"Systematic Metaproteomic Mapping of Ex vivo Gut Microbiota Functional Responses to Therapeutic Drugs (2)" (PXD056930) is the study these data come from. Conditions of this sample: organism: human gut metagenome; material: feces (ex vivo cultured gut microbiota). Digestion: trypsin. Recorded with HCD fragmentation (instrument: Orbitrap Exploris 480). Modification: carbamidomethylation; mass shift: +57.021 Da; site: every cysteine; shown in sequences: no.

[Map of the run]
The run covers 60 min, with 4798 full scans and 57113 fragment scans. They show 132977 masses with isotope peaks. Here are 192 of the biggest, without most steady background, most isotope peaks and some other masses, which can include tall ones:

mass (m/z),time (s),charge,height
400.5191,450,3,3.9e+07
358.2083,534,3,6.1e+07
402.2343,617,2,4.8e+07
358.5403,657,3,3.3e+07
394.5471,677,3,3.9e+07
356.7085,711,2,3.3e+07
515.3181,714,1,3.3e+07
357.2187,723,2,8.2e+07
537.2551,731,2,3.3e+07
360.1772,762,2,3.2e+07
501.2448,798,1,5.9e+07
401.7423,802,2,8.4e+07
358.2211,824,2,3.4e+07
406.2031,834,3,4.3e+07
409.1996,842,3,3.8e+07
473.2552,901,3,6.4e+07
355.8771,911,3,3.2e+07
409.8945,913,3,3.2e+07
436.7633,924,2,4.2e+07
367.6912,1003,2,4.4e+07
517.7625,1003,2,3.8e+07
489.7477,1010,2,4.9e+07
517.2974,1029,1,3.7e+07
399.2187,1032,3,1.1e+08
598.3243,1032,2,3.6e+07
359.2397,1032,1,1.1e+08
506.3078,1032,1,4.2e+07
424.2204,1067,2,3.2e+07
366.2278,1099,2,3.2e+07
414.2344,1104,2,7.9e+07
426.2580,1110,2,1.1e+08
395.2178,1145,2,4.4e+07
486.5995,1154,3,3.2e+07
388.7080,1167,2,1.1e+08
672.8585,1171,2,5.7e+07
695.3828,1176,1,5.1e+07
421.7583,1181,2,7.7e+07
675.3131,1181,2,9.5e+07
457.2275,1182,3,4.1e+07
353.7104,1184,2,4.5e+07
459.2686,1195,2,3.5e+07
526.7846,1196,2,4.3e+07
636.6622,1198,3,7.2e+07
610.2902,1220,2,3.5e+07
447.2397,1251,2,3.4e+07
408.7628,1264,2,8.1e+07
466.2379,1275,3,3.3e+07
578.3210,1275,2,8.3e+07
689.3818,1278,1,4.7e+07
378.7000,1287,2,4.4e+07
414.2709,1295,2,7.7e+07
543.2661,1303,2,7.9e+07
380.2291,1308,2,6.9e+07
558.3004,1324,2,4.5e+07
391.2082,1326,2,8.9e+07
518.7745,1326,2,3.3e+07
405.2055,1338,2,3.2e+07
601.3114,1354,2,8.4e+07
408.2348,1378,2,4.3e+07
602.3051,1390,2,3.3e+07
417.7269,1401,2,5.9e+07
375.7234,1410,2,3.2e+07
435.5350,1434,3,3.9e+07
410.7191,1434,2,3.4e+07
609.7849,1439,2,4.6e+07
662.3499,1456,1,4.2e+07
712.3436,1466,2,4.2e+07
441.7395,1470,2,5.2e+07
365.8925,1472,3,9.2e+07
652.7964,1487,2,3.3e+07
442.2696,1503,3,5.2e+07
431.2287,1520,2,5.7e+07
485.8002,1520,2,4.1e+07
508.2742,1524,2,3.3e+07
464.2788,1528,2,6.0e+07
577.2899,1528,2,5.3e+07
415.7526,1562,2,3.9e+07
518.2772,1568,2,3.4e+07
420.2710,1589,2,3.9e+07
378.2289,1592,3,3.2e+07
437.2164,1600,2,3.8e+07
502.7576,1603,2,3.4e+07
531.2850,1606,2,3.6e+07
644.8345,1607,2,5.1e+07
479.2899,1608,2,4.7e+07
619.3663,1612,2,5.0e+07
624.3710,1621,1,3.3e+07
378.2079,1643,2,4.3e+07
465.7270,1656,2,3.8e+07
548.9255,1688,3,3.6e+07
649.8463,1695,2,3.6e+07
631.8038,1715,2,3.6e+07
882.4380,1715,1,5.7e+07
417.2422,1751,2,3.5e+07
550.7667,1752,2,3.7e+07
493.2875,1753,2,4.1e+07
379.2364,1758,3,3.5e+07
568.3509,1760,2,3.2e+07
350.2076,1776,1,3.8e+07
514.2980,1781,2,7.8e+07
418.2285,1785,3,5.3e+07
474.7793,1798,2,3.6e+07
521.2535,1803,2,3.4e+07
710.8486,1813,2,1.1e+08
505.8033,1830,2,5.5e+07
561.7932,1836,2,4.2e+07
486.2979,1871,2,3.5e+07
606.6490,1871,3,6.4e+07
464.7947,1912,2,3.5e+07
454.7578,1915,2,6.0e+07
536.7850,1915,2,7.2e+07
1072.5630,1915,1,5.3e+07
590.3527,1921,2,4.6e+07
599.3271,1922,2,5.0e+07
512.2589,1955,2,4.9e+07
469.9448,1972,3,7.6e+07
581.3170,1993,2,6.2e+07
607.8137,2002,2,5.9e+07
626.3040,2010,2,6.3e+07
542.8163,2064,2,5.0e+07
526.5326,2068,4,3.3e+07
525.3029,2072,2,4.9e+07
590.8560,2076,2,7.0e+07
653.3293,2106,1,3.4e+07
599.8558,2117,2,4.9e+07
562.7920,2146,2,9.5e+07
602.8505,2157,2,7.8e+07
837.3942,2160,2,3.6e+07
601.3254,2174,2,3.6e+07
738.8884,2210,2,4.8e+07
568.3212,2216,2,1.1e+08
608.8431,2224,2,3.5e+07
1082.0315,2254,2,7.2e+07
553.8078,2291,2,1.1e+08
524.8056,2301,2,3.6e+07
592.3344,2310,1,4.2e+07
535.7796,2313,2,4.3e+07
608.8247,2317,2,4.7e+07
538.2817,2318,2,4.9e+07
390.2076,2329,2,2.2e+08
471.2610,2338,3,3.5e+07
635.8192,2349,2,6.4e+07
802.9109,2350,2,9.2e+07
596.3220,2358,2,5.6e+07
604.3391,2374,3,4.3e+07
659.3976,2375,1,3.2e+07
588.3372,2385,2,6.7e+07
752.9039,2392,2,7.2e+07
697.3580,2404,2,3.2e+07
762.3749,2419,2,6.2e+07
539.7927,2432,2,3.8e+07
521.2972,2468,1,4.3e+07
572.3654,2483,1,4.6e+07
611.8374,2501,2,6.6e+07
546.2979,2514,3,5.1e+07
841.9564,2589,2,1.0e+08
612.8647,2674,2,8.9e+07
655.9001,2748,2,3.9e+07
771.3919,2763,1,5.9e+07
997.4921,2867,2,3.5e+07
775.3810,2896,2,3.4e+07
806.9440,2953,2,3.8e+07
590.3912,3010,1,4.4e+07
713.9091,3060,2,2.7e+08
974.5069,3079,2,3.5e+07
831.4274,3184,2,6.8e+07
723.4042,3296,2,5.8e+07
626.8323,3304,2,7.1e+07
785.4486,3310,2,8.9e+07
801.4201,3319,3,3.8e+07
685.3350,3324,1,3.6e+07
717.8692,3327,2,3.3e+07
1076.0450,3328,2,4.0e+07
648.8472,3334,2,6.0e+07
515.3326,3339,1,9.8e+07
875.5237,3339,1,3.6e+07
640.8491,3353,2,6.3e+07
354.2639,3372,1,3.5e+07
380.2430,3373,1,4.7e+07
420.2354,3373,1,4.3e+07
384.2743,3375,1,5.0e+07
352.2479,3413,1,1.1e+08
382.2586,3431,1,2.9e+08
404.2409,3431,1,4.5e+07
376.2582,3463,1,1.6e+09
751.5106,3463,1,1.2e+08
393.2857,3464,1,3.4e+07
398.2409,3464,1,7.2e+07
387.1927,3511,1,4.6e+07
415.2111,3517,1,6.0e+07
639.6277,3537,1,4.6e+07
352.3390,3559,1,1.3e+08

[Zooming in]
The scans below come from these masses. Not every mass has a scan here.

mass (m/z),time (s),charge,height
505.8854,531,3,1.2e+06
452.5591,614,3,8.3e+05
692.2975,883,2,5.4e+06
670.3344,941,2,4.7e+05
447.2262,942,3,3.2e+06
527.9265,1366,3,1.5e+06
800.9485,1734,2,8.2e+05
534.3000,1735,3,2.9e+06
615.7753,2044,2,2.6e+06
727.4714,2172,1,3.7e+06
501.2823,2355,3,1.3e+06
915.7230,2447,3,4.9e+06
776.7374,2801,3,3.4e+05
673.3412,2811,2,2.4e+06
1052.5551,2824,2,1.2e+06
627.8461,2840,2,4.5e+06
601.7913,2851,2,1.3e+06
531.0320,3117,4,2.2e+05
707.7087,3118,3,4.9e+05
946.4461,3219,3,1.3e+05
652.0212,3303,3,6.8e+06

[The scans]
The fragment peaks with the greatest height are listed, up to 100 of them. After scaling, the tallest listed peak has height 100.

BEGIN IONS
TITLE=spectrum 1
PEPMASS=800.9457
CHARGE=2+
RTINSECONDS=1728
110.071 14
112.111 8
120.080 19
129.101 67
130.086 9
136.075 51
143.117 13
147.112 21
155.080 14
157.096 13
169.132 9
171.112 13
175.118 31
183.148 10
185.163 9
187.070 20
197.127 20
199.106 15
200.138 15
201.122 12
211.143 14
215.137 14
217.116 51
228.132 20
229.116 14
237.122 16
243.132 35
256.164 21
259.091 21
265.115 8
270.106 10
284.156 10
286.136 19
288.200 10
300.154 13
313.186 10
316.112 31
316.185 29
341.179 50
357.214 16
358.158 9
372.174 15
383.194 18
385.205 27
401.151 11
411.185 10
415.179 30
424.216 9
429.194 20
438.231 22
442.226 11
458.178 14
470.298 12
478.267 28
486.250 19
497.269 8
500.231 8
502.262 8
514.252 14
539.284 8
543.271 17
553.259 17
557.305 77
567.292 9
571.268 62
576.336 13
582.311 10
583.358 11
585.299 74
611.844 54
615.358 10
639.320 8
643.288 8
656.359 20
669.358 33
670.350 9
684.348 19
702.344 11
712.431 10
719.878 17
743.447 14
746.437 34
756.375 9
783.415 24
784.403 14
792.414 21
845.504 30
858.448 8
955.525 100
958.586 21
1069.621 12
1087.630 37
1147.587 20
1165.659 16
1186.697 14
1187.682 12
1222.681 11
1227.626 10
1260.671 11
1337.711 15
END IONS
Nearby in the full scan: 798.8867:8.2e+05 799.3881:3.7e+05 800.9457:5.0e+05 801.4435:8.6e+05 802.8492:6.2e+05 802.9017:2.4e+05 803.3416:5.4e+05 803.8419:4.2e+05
Assignment: VGEEVEIVGIKETAK
P(correct): 0.99
Ion assignments:
129.101	a2
130.086	y1-NH3
147.112	y1
157.096	b2
200.138	y2-H2O
201.122	y2-NH3
286.136	b3
415.179	b4
486.250	a5
514.252	b5
576.336	y5
643.288	b6
746.437	y7
756.375	b7
792.414	parent-NH3^2+
845.504	y8
958.586	y9
1069.621	y10-H2O
1087.630	y10
1186.697	y11

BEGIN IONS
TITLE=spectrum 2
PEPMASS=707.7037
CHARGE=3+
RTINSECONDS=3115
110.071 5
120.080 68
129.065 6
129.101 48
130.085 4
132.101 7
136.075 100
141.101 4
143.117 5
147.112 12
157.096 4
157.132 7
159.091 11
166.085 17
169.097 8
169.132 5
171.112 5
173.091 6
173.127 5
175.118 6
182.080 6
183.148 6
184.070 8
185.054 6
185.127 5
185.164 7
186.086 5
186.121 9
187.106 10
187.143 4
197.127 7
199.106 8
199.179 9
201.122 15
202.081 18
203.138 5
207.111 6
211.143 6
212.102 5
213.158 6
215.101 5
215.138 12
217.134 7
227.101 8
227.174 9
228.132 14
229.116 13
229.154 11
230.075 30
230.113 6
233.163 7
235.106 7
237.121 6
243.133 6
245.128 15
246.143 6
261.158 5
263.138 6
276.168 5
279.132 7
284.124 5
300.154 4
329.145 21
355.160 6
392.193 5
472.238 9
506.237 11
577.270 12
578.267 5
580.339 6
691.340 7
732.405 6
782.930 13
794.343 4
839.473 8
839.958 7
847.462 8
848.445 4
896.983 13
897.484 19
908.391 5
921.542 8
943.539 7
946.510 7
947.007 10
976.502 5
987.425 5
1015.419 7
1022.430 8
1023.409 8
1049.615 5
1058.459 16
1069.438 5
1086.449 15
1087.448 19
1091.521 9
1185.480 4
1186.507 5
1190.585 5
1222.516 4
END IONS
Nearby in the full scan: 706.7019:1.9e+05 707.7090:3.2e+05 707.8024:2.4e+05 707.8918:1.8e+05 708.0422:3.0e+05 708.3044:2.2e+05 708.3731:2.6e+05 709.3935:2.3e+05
Assignment: NDVDLTADDLKELVGTFKK
P(correct): 0.99
Ion assignments:
120.080	F immonium
129.101	y1-H2O
130.085	y1-NH3
147.112	y1
202.081	a2
230.075	b2
329.145	b3
472.238	internal DDLK
580.339	y5
732.405	y13^2+
782.930	y14^2+
839.473	y15^2+
896.983	y16^2+
897.484	y16^2+ 13C
921.542	y8
946.510	y17^2+
947.007	y17^2+ 13C
1049.615	y9

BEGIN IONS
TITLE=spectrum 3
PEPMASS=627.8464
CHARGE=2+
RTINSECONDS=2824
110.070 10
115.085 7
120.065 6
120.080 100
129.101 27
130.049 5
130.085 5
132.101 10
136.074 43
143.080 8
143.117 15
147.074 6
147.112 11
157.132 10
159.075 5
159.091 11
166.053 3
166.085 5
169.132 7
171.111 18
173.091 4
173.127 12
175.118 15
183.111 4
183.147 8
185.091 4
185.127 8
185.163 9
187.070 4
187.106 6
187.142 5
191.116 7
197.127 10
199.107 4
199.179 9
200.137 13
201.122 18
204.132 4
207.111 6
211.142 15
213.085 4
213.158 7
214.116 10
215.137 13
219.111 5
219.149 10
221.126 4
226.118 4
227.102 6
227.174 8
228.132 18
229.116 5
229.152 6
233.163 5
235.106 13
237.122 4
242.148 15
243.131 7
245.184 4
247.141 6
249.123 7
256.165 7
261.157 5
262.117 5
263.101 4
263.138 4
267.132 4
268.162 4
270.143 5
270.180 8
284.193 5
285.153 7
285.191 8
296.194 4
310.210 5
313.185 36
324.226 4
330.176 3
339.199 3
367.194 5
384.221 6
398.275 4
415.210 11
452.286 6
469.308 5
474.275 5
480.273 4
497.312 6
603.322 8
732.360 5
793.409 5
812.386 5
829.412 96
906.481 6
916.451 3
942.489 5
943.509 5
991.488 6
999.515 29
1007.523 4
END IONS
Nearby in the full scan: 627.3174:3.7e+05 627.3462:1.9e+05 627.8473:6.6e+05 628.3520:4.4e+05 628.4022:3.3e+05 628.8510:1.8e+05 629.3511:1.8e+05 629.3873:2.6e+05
Assignment: AAIGIPEEWLR
P(correct): 0.99
Ion assignments:
115.085	a2
143.080	b2
159.091	W immonium
175.118	y1
242.148	internal AIG
256.165	b3
268.162	internal GIP
284.193	internal IGI
285.191	a4
313.185	b4
415.210	y6^2+
474.275	y3
603.322	y4
732.360	y5
812.386	y6-NH3
829.412	y6
942.489	y7
999.515	y8

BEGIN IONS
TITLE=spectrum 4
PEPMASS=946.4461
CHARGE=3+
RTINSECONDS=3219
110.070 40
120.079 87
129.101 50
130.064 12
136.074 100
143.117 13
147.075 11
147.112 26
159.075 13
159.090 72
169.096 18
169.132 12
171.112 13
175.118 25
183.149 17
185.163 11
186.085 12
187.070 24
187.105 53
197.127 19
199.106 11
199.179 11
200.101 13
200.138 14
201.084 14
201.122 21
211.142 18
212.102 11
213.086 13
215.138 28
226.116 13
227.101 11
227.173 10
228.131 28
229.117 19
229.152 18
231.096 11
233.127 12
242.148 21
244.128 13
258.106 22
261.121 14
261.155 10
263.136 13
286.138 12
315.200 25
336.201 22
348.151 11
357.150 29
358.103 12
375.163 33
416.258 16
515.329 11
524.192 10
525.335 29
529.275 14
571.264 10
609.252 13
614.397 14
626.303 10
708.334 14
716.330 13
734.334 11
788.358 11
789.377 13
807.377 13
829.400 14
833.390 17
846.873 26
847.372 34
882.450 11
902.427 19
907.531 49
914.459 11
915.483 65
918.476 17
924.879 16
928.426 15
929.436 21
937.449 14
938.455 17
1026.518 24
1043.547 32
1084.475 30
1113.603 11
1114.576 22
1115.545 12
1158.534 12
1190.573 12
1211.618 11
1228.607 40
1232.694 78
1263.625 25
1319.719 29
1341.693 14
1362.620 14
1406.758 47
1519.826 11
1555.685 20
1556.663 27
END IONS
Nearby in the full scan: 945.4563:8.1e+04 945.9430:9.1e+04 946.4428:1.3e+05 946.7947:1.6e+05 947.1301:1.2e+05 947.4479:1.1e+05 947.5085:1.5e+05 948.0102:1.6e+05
Assignment: DAGNGEDLFN(+0.98)GEYLINAQGEDVVAGIR
P(correct): 0.50
Competing matches: DAGN(+0.98)GEDLFNGEYLINAQGEDVVAGIR, 0.40
Ion assignments for the leading candidate:
120.079	F immonium
136.074	Y immonium
159.075	a2
175.118	y1
187.070	b2
228.131	internal VAG
242.148	internal AGI
416.258	y4
515.329	y5
614.397	y6
915.483	y9
1026.518	y10-NH3
1043.547	y10
1114.576	y11
1228.607	y12
1341.693	y13

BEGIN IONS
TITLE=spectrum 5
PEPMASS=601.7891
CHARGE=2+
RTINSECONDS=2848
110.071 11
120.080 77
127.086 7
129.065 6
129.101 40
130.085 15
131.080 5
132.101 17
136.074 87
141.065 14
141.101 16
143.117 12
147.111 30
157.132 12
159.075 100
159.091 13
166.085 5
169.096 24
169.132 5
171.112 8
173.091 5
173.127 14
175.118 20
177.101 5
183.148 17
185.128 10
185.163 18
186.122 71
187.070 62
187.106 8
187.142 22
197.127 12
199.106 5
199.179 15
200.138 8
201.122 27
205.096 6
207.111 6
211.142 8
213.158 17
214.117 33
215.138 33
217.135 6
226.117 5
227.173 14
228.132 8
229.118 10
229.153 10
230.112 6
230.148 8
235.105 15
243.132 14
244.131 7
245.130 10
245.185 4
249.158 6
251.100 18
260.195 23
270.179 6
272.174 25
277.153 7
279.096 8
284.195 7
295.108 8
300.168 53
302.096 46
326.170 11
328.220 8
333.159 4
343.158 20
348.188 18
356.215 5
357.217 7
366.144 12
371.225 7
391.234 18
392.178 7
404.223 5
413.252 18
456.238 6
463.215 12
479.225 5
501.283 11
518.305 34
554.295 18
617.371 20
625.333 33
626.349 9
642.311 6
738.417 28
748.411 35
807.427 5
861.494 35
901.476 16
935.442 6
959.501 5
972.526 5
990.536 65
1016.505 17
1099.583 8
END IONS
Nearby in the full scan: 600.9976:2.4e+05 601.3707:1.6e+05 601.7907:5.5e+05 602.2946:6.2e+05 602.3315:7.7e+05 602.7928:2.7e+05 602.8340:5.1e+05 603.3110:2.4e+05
Assignment: DADYLAYMLK
P(correct): 0.99
Ion assignments:
129.101	y1-H2O
130.085	y1-NH3
136.074	Y immonium
147.111	y1
159.075	a2
187.070	b2
260.195	y2
302.096	b3
348.188	internal YLA
366.144	internal AYM
391.234	y3
392.178	internal DYL
463.215	internal ADYL
479.225	internal LAYM
554.295	y4
625.333	y5
738.417	y6
901.476	y7
1016.505	y8

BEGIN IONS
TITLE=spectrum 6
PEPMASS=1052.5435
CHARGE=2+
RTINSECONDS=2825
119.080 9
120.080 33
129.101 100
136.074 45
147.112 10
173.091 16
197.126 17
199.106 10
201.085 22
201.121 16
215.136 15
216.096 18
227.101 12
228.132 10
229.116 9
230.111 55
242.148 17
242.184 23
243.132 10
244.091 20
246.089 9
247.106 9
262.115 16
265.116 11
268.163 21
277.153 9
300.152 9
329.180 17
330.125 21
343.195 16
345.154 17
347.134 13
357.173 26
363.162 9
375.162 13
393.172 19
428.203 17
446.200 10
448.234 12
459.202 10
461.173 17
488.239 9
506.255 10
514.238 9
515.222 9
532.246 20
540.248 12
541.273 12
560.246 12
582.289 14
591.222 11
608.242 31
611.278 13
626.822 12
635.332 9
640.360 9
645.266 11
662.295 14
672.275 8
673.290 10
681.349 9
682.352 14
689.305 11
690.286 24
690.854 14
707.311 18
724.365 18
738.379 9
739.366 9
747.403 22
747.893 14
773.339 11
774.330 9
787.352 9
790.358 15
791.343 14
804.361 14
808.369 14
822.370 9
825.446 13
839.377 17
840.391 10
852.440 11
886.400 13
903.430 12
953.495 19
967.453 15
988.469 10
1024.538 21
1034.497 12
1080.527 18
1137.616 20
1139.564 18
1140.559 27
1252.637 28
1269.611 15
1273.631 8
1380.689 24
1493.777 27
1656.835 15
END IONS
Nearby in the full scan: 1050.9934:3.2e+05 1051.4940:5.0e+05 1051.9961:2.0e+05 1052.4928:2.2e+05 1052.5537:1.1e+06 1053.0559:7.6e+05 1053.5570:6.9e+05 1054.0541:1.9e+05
Assignment: ATLKPEGQQALDQLYTQLS
P(correct): 0.99
Ion assignments:
136.074	Y immonium
173.091	b2
201.121	y2-H2O
268.163	b3-H2O
300.152	internal ALD
329.180	y3-H2O
343.195	internal TQL
357.173	internal LDQ
375.162	internal YTQ-H2O
393.172	internal YTQ
448.234	y4
506.255	internal QLYT
626.822	b12^2+
640.360	b6
682.352	b13-NH3^2+
690.854	b13^2+
738.379	b14-H2O^2+
747.403	b14^2+
825.446	b8
852.440	y7
953.495	b9
967.453	y8
1024.538	b10
1080.527	y9
1137.616	b11
1252.637	b12
1380.689	b13
1493.777	b14
1656.835	b15

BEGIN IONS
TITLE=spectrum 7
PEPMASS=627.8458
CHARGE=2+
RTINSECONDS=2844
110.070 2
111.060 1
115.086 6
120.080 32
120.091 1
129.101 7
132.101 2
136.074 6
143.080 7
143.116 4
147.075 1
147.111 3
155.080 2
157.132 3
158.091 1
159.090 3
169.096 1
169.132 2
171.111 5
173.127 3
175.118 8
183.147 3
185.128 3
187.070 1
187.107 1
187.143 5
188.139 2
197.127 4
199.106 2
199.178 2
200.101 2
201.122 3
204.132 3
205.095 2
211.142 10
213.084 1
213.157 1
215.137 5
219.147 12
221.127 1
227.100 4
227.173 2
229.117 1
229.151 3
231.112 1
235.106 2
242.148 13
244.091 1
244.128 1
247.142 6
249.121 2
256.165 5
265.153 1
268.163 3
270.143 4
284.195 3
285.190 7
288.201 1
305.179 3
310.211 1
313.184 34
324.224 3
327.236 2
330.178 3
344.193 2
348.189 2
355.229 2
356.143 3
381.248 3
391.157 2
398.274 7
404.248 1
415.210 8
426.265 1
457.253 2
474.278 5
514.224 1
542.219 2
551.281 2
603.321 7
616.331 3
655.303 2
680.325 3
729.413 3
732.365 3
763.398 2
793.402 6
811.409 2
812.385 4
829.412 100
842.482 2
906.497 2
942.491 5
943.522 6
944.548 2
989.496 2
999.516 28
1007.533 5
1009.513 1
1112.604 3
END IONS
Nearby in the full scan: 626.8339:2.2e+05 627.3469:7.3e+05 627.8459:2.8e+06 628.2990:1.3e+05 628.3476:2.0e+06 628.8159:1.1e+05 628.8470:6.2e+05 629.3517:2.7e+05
Same precursor as scan 3 and at about the same time. Recurring here: that scan's y1, y3, y4, y5, y6, y6^2+, y7 and y8.
Assignment: AAIGIPEEWLR
P(correct): 0.99
Ion assignments:
115.086	a2
143.080	b2
143.116	internal IG-CO
157.132	internal AI-CO
158.091	y1-NH3
159.090	W immonium
171.111	internal IG
175.118	y1
183.147	internal IP-CO
185.128	internal AI
199.106	internal PE-CO
211.142	internal IP
227.100	internal PE
242.148	internal AIG
256.165	b3
268.163	internal GIP
284.195	internal IGI
285.190	a4
288.201	y2
313.184	b4
355.229	internal AIGI
356.143	internal PEE
381.248	internal IGIP
398.274	a5
415.210	y6^2+
426.265	b5
457.253	y3-NH3
474.278	y3
542.219	internal PEEW
603.321	y4
655.303	internal PEEWL
732.365	y5
763.398	b8-H2O
811.409	y6-H2O
812.385	y6-NH3
829.412	y6
942.491	y7
999.516	y8
1112.604	y9

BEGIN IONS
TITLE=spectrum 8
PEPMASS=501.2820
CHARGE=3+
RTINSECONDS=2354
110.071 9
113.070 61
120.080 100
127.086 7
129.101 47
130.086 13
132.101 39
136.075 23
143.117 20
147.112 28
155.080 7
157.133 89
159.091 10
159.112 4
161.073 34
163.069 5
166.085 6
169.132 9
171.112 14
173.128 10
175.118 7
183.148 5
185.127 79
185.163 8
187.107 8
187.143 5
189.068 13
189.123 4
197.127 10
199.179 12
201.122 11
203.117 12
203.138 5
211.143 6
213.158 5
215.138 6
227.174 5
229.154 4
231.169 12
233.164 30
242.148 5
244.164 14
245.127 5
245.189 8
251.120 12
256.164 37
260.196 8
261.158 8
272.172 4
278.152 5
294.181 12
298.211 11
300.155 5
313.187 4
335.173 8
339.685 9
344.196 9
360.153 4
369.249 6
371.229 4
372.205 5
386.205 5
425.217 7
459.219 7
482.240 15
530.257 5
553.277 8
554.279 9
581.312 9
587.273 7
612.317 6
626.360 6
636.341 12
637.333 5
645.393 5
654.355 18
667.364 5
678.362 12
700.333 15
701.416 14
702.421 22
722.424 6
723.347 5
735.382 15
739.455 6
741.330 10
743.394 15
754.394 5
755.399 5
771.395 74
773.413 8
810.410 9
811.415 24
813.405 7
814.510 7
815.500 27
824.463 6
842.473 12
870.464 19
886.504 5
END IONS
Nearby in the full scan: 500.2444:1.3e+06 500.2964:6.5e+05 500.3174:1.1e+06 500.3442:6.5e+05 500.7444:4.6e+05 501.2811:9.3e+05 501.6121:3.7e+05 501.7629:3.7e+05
Assignment: ALREPSLGPVFGMK
P(correct): 0.90
Ion assignments:
120.080	F immonium
129.101	y1-H2O
130.086	y1-NH3
147.112	y1
157.133	a2
185.127	b2
278.152	y2
335.173	y3
339.685	y6^2+
344.196	internal PVF
482.240	y4
581.312	y5
626.360	a6
636.341	b6-H2O
637.333	b6-NH3
654.355	b6
678.362	y6
735.382	y7
824.463	b8

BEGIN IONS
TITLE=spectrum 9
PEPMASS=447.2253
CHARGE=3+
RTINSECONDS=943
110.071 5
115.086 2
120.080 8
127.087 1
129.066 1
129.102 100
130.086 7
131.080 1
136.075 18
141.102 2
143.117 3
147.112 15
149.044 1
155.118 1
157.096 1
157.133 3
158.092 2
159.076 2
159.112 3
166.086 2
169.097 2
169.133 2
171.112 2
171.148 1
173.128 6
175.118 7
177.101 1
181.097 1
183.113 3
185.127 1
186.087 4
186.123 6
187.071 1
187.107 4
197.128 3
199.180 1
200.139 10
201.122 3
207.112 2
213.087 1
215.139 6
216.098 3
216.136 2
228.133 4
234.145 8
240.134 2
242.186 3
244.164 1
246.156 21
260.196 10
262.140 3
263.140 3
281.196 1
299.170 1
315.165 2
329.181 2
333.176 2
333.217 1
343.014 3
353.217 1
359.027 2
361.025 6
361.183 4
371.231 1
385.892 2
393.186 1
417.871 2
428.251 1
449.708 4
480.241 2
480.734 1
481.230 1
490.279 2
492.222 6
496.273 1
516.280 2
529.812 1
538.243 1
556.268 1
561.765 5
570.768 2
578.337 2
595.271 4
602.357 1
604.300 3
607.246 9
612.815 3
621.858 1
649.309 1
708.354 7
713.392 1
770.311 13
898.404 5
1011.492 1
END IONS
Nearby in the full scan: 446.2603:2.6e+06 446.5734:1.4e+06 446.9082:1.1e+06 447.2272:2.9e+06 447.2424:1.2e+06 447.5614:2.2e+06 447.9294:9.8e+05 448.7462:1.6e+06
Assignment: AKEIKYDMDAR
P(correct): 0.99
Ion assignments:
136.075	Y immonium
158.092	y1-NH3
175.118	y1
181.097	y3^2+
183.113	b2-NH3
200.139	b2
246.156	y2
329.181	b3
353.217	internal KEI-H2O
361.183	y3
371.231	internal KEI
449.708	y7^2+
492.222	y4
561.765	y9-H2O^2+
570.768	y9^2+
607.246	y5
770.311	y6
898.404	y7
1011.492	y8

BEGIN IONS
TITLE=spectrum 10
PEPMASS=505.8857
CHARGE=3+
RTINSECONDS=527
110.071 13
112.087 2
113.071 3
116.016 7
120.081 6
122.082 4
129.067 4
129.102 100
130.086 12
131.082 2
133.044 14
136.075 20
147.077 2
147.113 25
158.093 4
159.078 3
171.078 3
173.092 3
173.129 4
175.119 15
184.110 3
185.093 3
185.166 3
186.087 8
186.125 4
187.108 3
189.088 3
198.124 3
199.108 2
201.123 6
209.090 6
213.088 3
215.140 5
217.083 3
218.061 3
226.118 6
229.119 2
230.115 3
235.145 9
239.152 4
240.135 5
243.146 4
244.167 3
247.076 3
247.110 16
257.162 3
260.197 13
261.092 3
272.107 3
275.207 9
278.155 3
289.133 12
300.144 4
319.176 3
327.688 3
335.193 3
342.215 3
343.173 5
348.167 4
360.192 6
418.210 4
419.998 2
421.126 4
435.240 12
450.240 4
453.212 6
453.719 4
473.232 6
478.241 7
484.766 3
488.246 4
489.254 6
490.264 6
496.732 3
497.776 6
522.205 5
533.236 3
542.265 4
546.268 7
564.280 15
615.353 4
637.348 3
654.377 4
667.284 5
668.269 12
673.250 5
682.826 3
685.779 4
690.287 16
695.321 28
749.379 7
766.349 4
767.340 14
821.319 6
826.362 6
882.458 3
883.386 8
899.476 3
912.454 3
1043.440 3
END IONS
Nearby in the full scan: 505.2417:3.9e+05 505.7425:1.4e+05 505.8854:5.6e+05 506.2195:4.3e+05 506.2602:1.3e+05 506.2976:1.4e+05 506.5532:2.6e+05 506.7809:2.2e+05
Assignment: KQTDCGMMECKK
P(correct): 0.99
Ion assignments:
120.081	b2-H2O^2+
129.102	y1-H2O
130.086	y1-NH3
133.044	C(cam) immonium
147.113	y1
239.152	b2-H2O
240.135	b2-NH3
257.162	b2
275.207	y2
348.167	y5^2+
418.210	y3-NH3
435.240	y3
473.232	b4
522.205	y8^2+
546.268	y4-H2O
564.280	y4
673.250	b6-NH3
690.287	b6
695.321	y5
821.319	b7
826.362	y6
883.386	y7

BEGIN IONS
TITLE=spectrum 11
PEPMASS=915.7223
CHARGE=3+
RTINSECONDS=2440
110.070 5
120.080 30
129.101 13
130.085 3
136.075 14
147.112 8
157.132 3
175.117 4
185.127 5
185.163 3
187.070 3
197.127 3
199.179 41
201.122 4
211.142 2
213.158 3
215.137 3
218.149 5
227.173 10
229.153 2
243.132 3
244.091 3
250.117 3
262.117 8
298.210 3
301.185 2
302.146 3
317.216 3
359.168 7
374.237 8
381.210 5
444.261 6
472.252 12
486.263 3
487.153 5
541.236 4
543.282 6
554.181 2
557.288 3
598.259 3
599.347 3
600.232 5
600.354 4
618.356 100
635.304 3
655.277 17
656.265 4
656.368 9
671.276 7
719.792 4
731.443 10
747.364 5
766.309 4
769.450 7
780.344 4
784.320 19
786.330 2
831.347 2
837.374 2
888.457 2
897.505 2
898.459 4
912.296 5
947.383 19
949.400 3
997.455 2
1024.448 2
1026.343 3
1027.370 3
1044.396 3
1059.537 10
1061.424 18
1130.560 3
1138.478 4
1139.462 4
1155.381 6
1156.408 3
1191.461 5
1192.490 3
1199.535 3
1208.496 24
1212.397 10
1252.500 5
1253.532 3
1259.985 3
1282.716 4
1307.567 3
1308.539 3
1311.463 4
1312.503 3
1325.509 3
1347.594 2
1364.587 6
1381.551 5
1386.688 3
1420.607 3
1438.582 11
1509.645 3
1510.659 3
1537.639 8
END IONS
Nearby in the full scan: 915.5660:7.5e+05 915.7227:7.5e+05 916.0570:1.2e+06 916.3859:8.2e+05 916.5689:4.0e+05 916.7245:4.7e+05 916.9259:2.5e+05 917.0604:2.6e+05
Assignment: LIGDDEHGWDNEGVFNYEGGCYAK
P(correct): 0.99
Ion assignments:
110.070	H immonium
120.080	F immonium
129.101	y1-H2O
130.085	y1-NH3
136.075	Y immonium
147.112	y1
187.070	internal EG
199.179	a2
201.122	y2-NH3
218.149	y2
227.173	b2
244.091	internal NE
262.117	internal FN
381.210	y3
541.236	y4
598.259	y5
655.277	y6
719.792	b13^2+
766.309	y7-H2O
780.344	b7
784.320	y7
837.374	b8
947.383	y8
1044.396	y9-NH3
1061.424	y9
1138.478	b10
1191.461	y10-NH3
1208.496	y10
1252.500	b11
1259.985	y22^2+
1307.567	y11
1364.587	y12
1381.551	b12
1438.582	b13
1509.645	a14
1510.659	a14 13C
1537.639	b14

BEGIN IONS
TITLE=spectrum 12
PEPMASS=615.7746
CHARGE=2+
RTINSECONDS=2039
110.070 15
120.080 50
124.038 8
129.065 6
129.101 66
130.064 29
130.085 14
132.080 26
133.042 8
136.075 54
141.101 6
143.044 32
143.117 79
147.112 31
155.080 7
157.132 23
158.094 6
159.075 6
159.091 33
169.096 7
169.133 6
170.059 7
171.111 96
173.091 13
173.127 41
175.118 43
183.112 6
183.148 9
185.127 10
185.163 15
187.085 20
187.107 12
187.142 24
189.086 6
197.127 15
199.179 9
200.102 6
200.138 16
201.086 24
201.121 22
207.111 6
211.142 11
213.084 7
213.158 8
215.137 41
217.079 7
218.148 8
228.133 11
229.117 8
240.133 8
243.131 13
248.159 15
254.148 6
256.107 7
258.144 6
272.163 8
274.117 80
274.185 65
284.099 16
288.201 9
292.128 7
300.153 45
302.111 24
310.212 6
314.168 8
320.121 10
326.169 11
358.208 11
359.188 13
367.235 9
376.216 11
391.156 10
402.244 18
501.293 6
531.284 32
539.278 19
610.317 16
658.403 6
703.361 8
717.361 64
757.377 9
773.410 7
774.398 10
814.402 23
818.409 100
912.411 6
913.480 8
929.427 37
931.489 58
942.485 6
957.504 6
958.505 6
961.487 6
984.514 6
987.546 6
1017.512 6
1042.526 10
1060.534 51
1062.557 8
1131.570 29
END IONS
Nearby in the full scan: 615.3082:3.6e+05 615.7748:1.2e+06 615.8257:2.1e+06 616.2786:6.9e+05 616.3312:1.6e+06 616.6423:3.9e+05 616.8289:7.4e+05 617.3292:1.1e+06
Assignment: DWDGFAYQTK
P(correct): 0.99
Ion assignments:
120.080	F immonium
129.101	y1-H2O
130.085	y1-NH3
136.075	Y immonium
147.112	y1
159.091	W immonium
248.159	y2
274.117	a2
284.099	b2-H2O
302.111	b2
320.121	internal DGF
358.208	y3-H2O
359.188	y3-NH3
376.216	y3
391.156	internal DGFA
539.278	y4
610.317	y5
757.377	y6
814.402	y7
929.427	y8

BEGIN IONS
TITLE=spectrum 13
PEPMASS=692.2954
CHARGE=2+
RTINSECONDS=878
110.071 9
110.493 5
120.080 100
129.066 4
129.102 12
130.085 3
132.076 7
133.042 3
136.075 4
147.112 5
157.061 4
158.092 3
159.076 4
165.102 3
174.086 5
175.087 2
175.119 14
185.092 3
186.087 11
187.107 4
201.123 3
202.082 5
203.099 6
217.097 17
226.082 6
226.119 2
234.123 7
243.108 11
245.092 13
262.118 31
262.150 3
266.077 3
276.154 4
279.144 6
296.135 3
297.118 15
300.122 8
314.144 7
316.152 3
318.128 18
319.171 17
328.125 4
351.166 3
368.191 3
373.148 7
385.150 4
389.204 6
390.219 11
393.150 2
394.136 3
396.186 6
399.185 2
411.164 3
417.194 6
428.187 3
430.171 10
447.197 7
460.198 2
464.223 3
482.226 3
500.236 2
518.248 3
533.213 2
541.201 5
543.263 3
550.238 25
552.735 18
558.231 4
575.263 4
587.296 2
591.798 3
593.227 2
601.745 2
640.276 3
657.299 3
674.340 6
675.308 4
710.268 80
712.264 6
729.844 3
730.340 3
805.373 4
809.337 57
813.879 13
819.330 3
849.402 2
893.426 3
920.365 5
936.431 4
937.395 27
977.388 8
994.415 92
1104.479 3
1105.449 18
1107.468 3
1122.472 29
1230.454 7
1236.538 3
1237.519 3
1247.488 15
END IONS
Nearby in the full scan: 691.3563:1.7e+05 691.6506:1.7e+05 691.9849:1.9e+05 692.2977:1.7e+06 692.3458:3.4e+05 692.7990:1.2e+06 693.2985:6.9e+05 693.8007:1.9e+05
Assignment: FNQGQVCCAGSR
P(correct): 0.99
Ion assignments:
120.080	F immonium
129.066	internal AG
133.042	C(cam) immonium
158.092	y1-NH3
175.119	y1
186.087	internal QG
234.123	a2
243.108	internal NQ
245.092	b2-NH3
262.118	b2
262.150	y2
314.144	internal QGQ
319.171	y3
373.148	b3-NH3
428.187	internal NQGQ
430.171	b4-NH3
447.197	b4
460.198	y8-H2O^2+
533.213	y5-NH3
550.238	y5
552.735	y10-H2O^2+
558.231	b5-NH3
657.299	b6-NH3
710.268	y6
809.337	y7
920.365	y8-NH3
937.395	y8
977.388	y9-NH3
994.415	y9
1105.449	y10-NH3
1122.472	y10

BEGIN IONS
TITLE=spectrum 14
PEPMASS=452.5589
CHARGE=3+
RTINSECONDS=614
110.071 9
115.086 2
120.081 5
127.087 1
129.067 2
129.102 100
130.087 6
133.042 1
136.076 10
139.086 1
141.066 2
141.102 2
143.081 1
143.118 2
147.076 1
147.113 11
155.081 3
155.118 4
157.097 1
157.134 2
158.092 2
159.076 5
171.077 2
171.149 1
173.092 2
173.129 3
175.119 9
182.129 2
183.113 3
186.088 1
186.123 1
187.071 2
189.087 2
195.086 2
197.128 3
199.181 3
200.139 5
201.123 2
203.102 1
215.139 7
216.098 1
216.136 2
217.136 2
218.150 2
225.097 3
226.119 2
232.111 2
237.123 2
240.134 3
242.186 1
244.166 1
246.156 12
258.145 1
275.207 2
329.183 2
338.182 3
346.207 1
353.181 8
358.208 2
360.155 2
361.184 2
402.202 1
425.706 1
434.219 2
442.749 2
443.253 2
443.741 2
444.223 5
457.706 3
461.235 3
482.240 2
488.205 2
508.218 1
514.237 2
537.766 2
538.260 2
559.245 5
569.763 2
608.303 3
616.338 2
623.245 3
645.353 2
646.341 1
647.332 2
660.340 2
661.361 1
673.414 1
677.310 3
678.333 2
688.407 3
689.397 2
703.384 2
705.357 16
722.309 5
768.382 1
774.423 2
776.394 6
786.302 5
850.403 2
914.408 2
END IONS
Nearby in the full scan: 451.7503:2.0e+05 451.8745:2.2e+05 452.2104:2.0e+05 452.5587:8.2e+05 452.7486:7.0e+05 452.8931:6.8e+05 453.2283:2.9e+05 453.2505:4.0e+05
Against scan 9, this peptide measures about 16.00 Da heavier. Recurring here: scan 9's b2, b3, y1, y2 and y3. Shifted by that mass, divided by the ion's charge: scan 9's y4 to 508.218, y5 to 623.245, y6 to 786.302, y7 to 914.408, y7^2+ to 457.706.
Assignment: AKEIKYDM(+15.99)DAR
P(correct): 0.99
Ion assignments:
136.076	Y immonium
158.092	y1-NH3
175.119	y1
182.129	b2-H2O
183.113	b2-NH3
200.139	b2
246.156	y2
329.183	b3
358.208	b6-H2O^2+
361.184	y3
425.706	y7-CH4SO^2+
444.223	y4-CH4SO
457.706	y7^2+
508.218	y4
559.245	y5-CH4SO
569.763	y9-H2O^2+
623.245	y5
678.333	parent^2+
722.309	y6-CH4SO
786.302	y6
850.403	y7-CH4SO
914.408	y7

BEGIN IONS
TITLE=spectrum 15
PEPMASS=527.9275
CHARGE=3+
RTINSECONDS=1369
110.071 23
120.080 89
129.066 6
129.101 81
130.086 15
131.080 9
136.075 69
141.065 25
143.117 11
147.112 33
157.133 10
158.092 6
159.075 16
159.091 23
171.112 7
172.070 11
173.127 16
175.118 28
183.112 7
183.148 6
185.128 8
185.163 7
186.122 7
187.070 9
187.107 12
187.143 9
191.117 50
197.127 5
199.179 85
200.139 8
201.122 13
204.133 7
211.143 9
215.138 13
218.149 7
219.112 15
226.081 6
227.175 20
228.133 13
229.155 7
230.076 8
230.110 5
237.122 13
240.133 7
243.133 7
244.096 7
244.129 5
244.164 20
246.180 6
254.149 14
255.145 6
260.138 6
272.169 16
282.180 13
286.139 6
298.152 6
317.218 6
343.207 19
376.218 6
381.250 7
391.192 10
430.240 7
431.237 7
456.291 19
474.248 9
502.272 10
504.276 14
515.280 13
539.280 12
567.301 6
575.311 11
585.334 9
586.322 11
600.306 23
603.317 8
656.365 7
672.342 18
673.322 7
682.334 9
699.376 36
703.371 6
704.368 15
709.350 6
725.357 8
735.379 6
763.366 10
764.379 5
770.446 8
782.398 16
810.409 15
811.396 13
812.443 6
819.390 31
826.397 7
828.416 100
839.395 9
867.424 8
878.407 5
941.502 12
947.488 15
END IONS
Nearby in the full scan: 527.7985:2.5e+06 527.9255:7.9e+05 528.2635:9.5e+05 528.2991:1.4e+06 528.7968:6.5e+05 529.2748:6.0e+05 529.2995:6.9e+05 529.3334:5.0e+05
Assignment: AFETWKDTTAQQR
P(correct): 0.99
Ion assignments:
120.080	F immonium
158.092	y1-NH3
159.091	W immonium
175.118	y1
191.117	a2
219.112	b2
431.237	y3
474.248	y8^2+
502.272	y4
603.317	y5
673.322	y11-H2O^2+
682.334	y11^2+
704.368	y6
735.379	a6
763.366	b6
819.390	y7
878.407	b7
947.488	y8
Probable second peptide in the scan: LIENEIAPR (2+, m/z 527.80): b2 227.175, y2 272.169, y3 343.207, y4 456.291, y5 585.334, y6 699.376, y7 828.416, y8 941.502

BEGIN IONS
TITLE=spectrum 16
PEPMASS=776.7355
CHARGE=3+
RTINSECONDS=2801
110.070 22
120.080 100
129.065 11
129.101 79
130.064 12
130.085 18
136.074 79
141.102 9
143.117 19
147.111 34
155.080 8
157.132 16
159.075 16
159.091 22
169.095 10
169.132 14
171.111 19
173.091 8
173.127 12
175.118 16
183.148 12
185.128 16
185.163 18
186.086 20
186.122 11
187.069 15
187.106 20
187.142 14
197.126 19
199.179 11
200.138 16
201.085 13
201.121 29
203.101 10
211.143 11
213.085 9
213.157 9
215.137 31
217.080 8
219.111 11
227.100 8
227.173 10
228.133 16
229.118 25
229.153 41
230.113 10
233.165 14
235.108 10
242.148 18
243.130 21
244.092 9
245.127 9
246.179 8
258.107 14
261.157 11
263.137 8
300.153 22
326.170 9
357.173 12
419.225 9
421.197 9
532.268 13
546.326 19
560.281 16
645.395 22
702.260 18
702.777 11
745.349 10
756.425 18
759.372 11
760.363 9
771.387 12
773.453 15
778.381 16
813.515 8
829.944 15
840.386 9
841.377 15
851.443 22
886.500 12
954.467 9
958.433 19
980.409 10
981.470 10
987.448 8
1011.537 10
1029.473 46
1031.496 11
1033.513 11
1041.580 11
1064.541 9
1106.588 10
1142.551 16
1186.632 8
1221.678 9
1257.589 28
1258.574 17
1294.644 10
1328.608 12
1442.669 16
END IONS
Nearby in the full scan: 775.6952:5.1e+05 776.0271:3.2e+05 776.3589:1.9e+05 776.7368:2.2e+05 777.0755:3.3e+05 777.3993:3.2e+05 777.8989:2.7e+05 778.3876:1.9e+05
Assignment: (-17.03)-QLTPHPWDALDANLQVGDKVK
P(correct): 0.99
Ion assignments:
110.070	H immonium
129.101	y1-H2O
130.085	y1-NH3
147.111	y1
159.091	W immonium
197.126	a2
229.153	y2-NH3
246.179	y2
300.153	internal DAL
326.170	b3
421.197	internal HPW
546.326	y5
560.281	b5
645.395	y6
756.425	y7-NH3
773.453	y7
778.381	b14^2+
958.433	b8
1029.473	b9
1033.513	b19-NH3^2+
1142.551	b10
1186.632	y11
1257.589	b11
1328.608	b12
1442.669	b13

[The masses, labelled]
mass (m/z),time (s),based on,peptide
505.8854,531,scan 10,KQTDCGMMECKK
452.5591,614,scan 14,AKEIKYDM(+15.99)DAR
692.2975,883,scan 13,FNQGQVCCAGSR
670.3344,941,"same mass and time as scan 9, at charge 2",AKEIKYDMDAR
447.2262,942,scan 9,AKEIKYDMDAR
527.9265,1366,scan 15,AFETWKDTTAQQR
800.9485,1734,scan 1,VGEEVEIVGIKETAK
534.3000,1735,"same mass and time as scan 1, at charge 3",VGEEVEIVGIKETAK
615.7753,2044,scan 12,DWDGFAYQTK
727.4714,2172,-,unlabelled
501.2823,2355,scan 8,ALREPSLGPVFGMK
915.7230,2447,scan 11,LIGDDEHGWDNEGVFNYEGGCYAK
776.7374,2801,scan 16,(-17.03)-QLTPHPWDALDANLQVGDKVK
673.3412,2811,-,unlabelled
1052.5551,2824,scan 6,ATLKPEGQQALDQLYTQLS
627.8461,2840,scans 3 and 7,AAIGIPEEWLR
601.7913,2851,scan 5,DADYLAYMLK
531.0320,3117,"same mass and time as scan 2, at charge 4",NDVDLTADDLKELVGTFKK
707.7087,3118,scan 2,NDVDLTADDLKELVGTFKK
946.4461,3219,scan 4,DAGNGEDLFN(+0.98)GEYLINAQGEDVVAGIR (uncertain)
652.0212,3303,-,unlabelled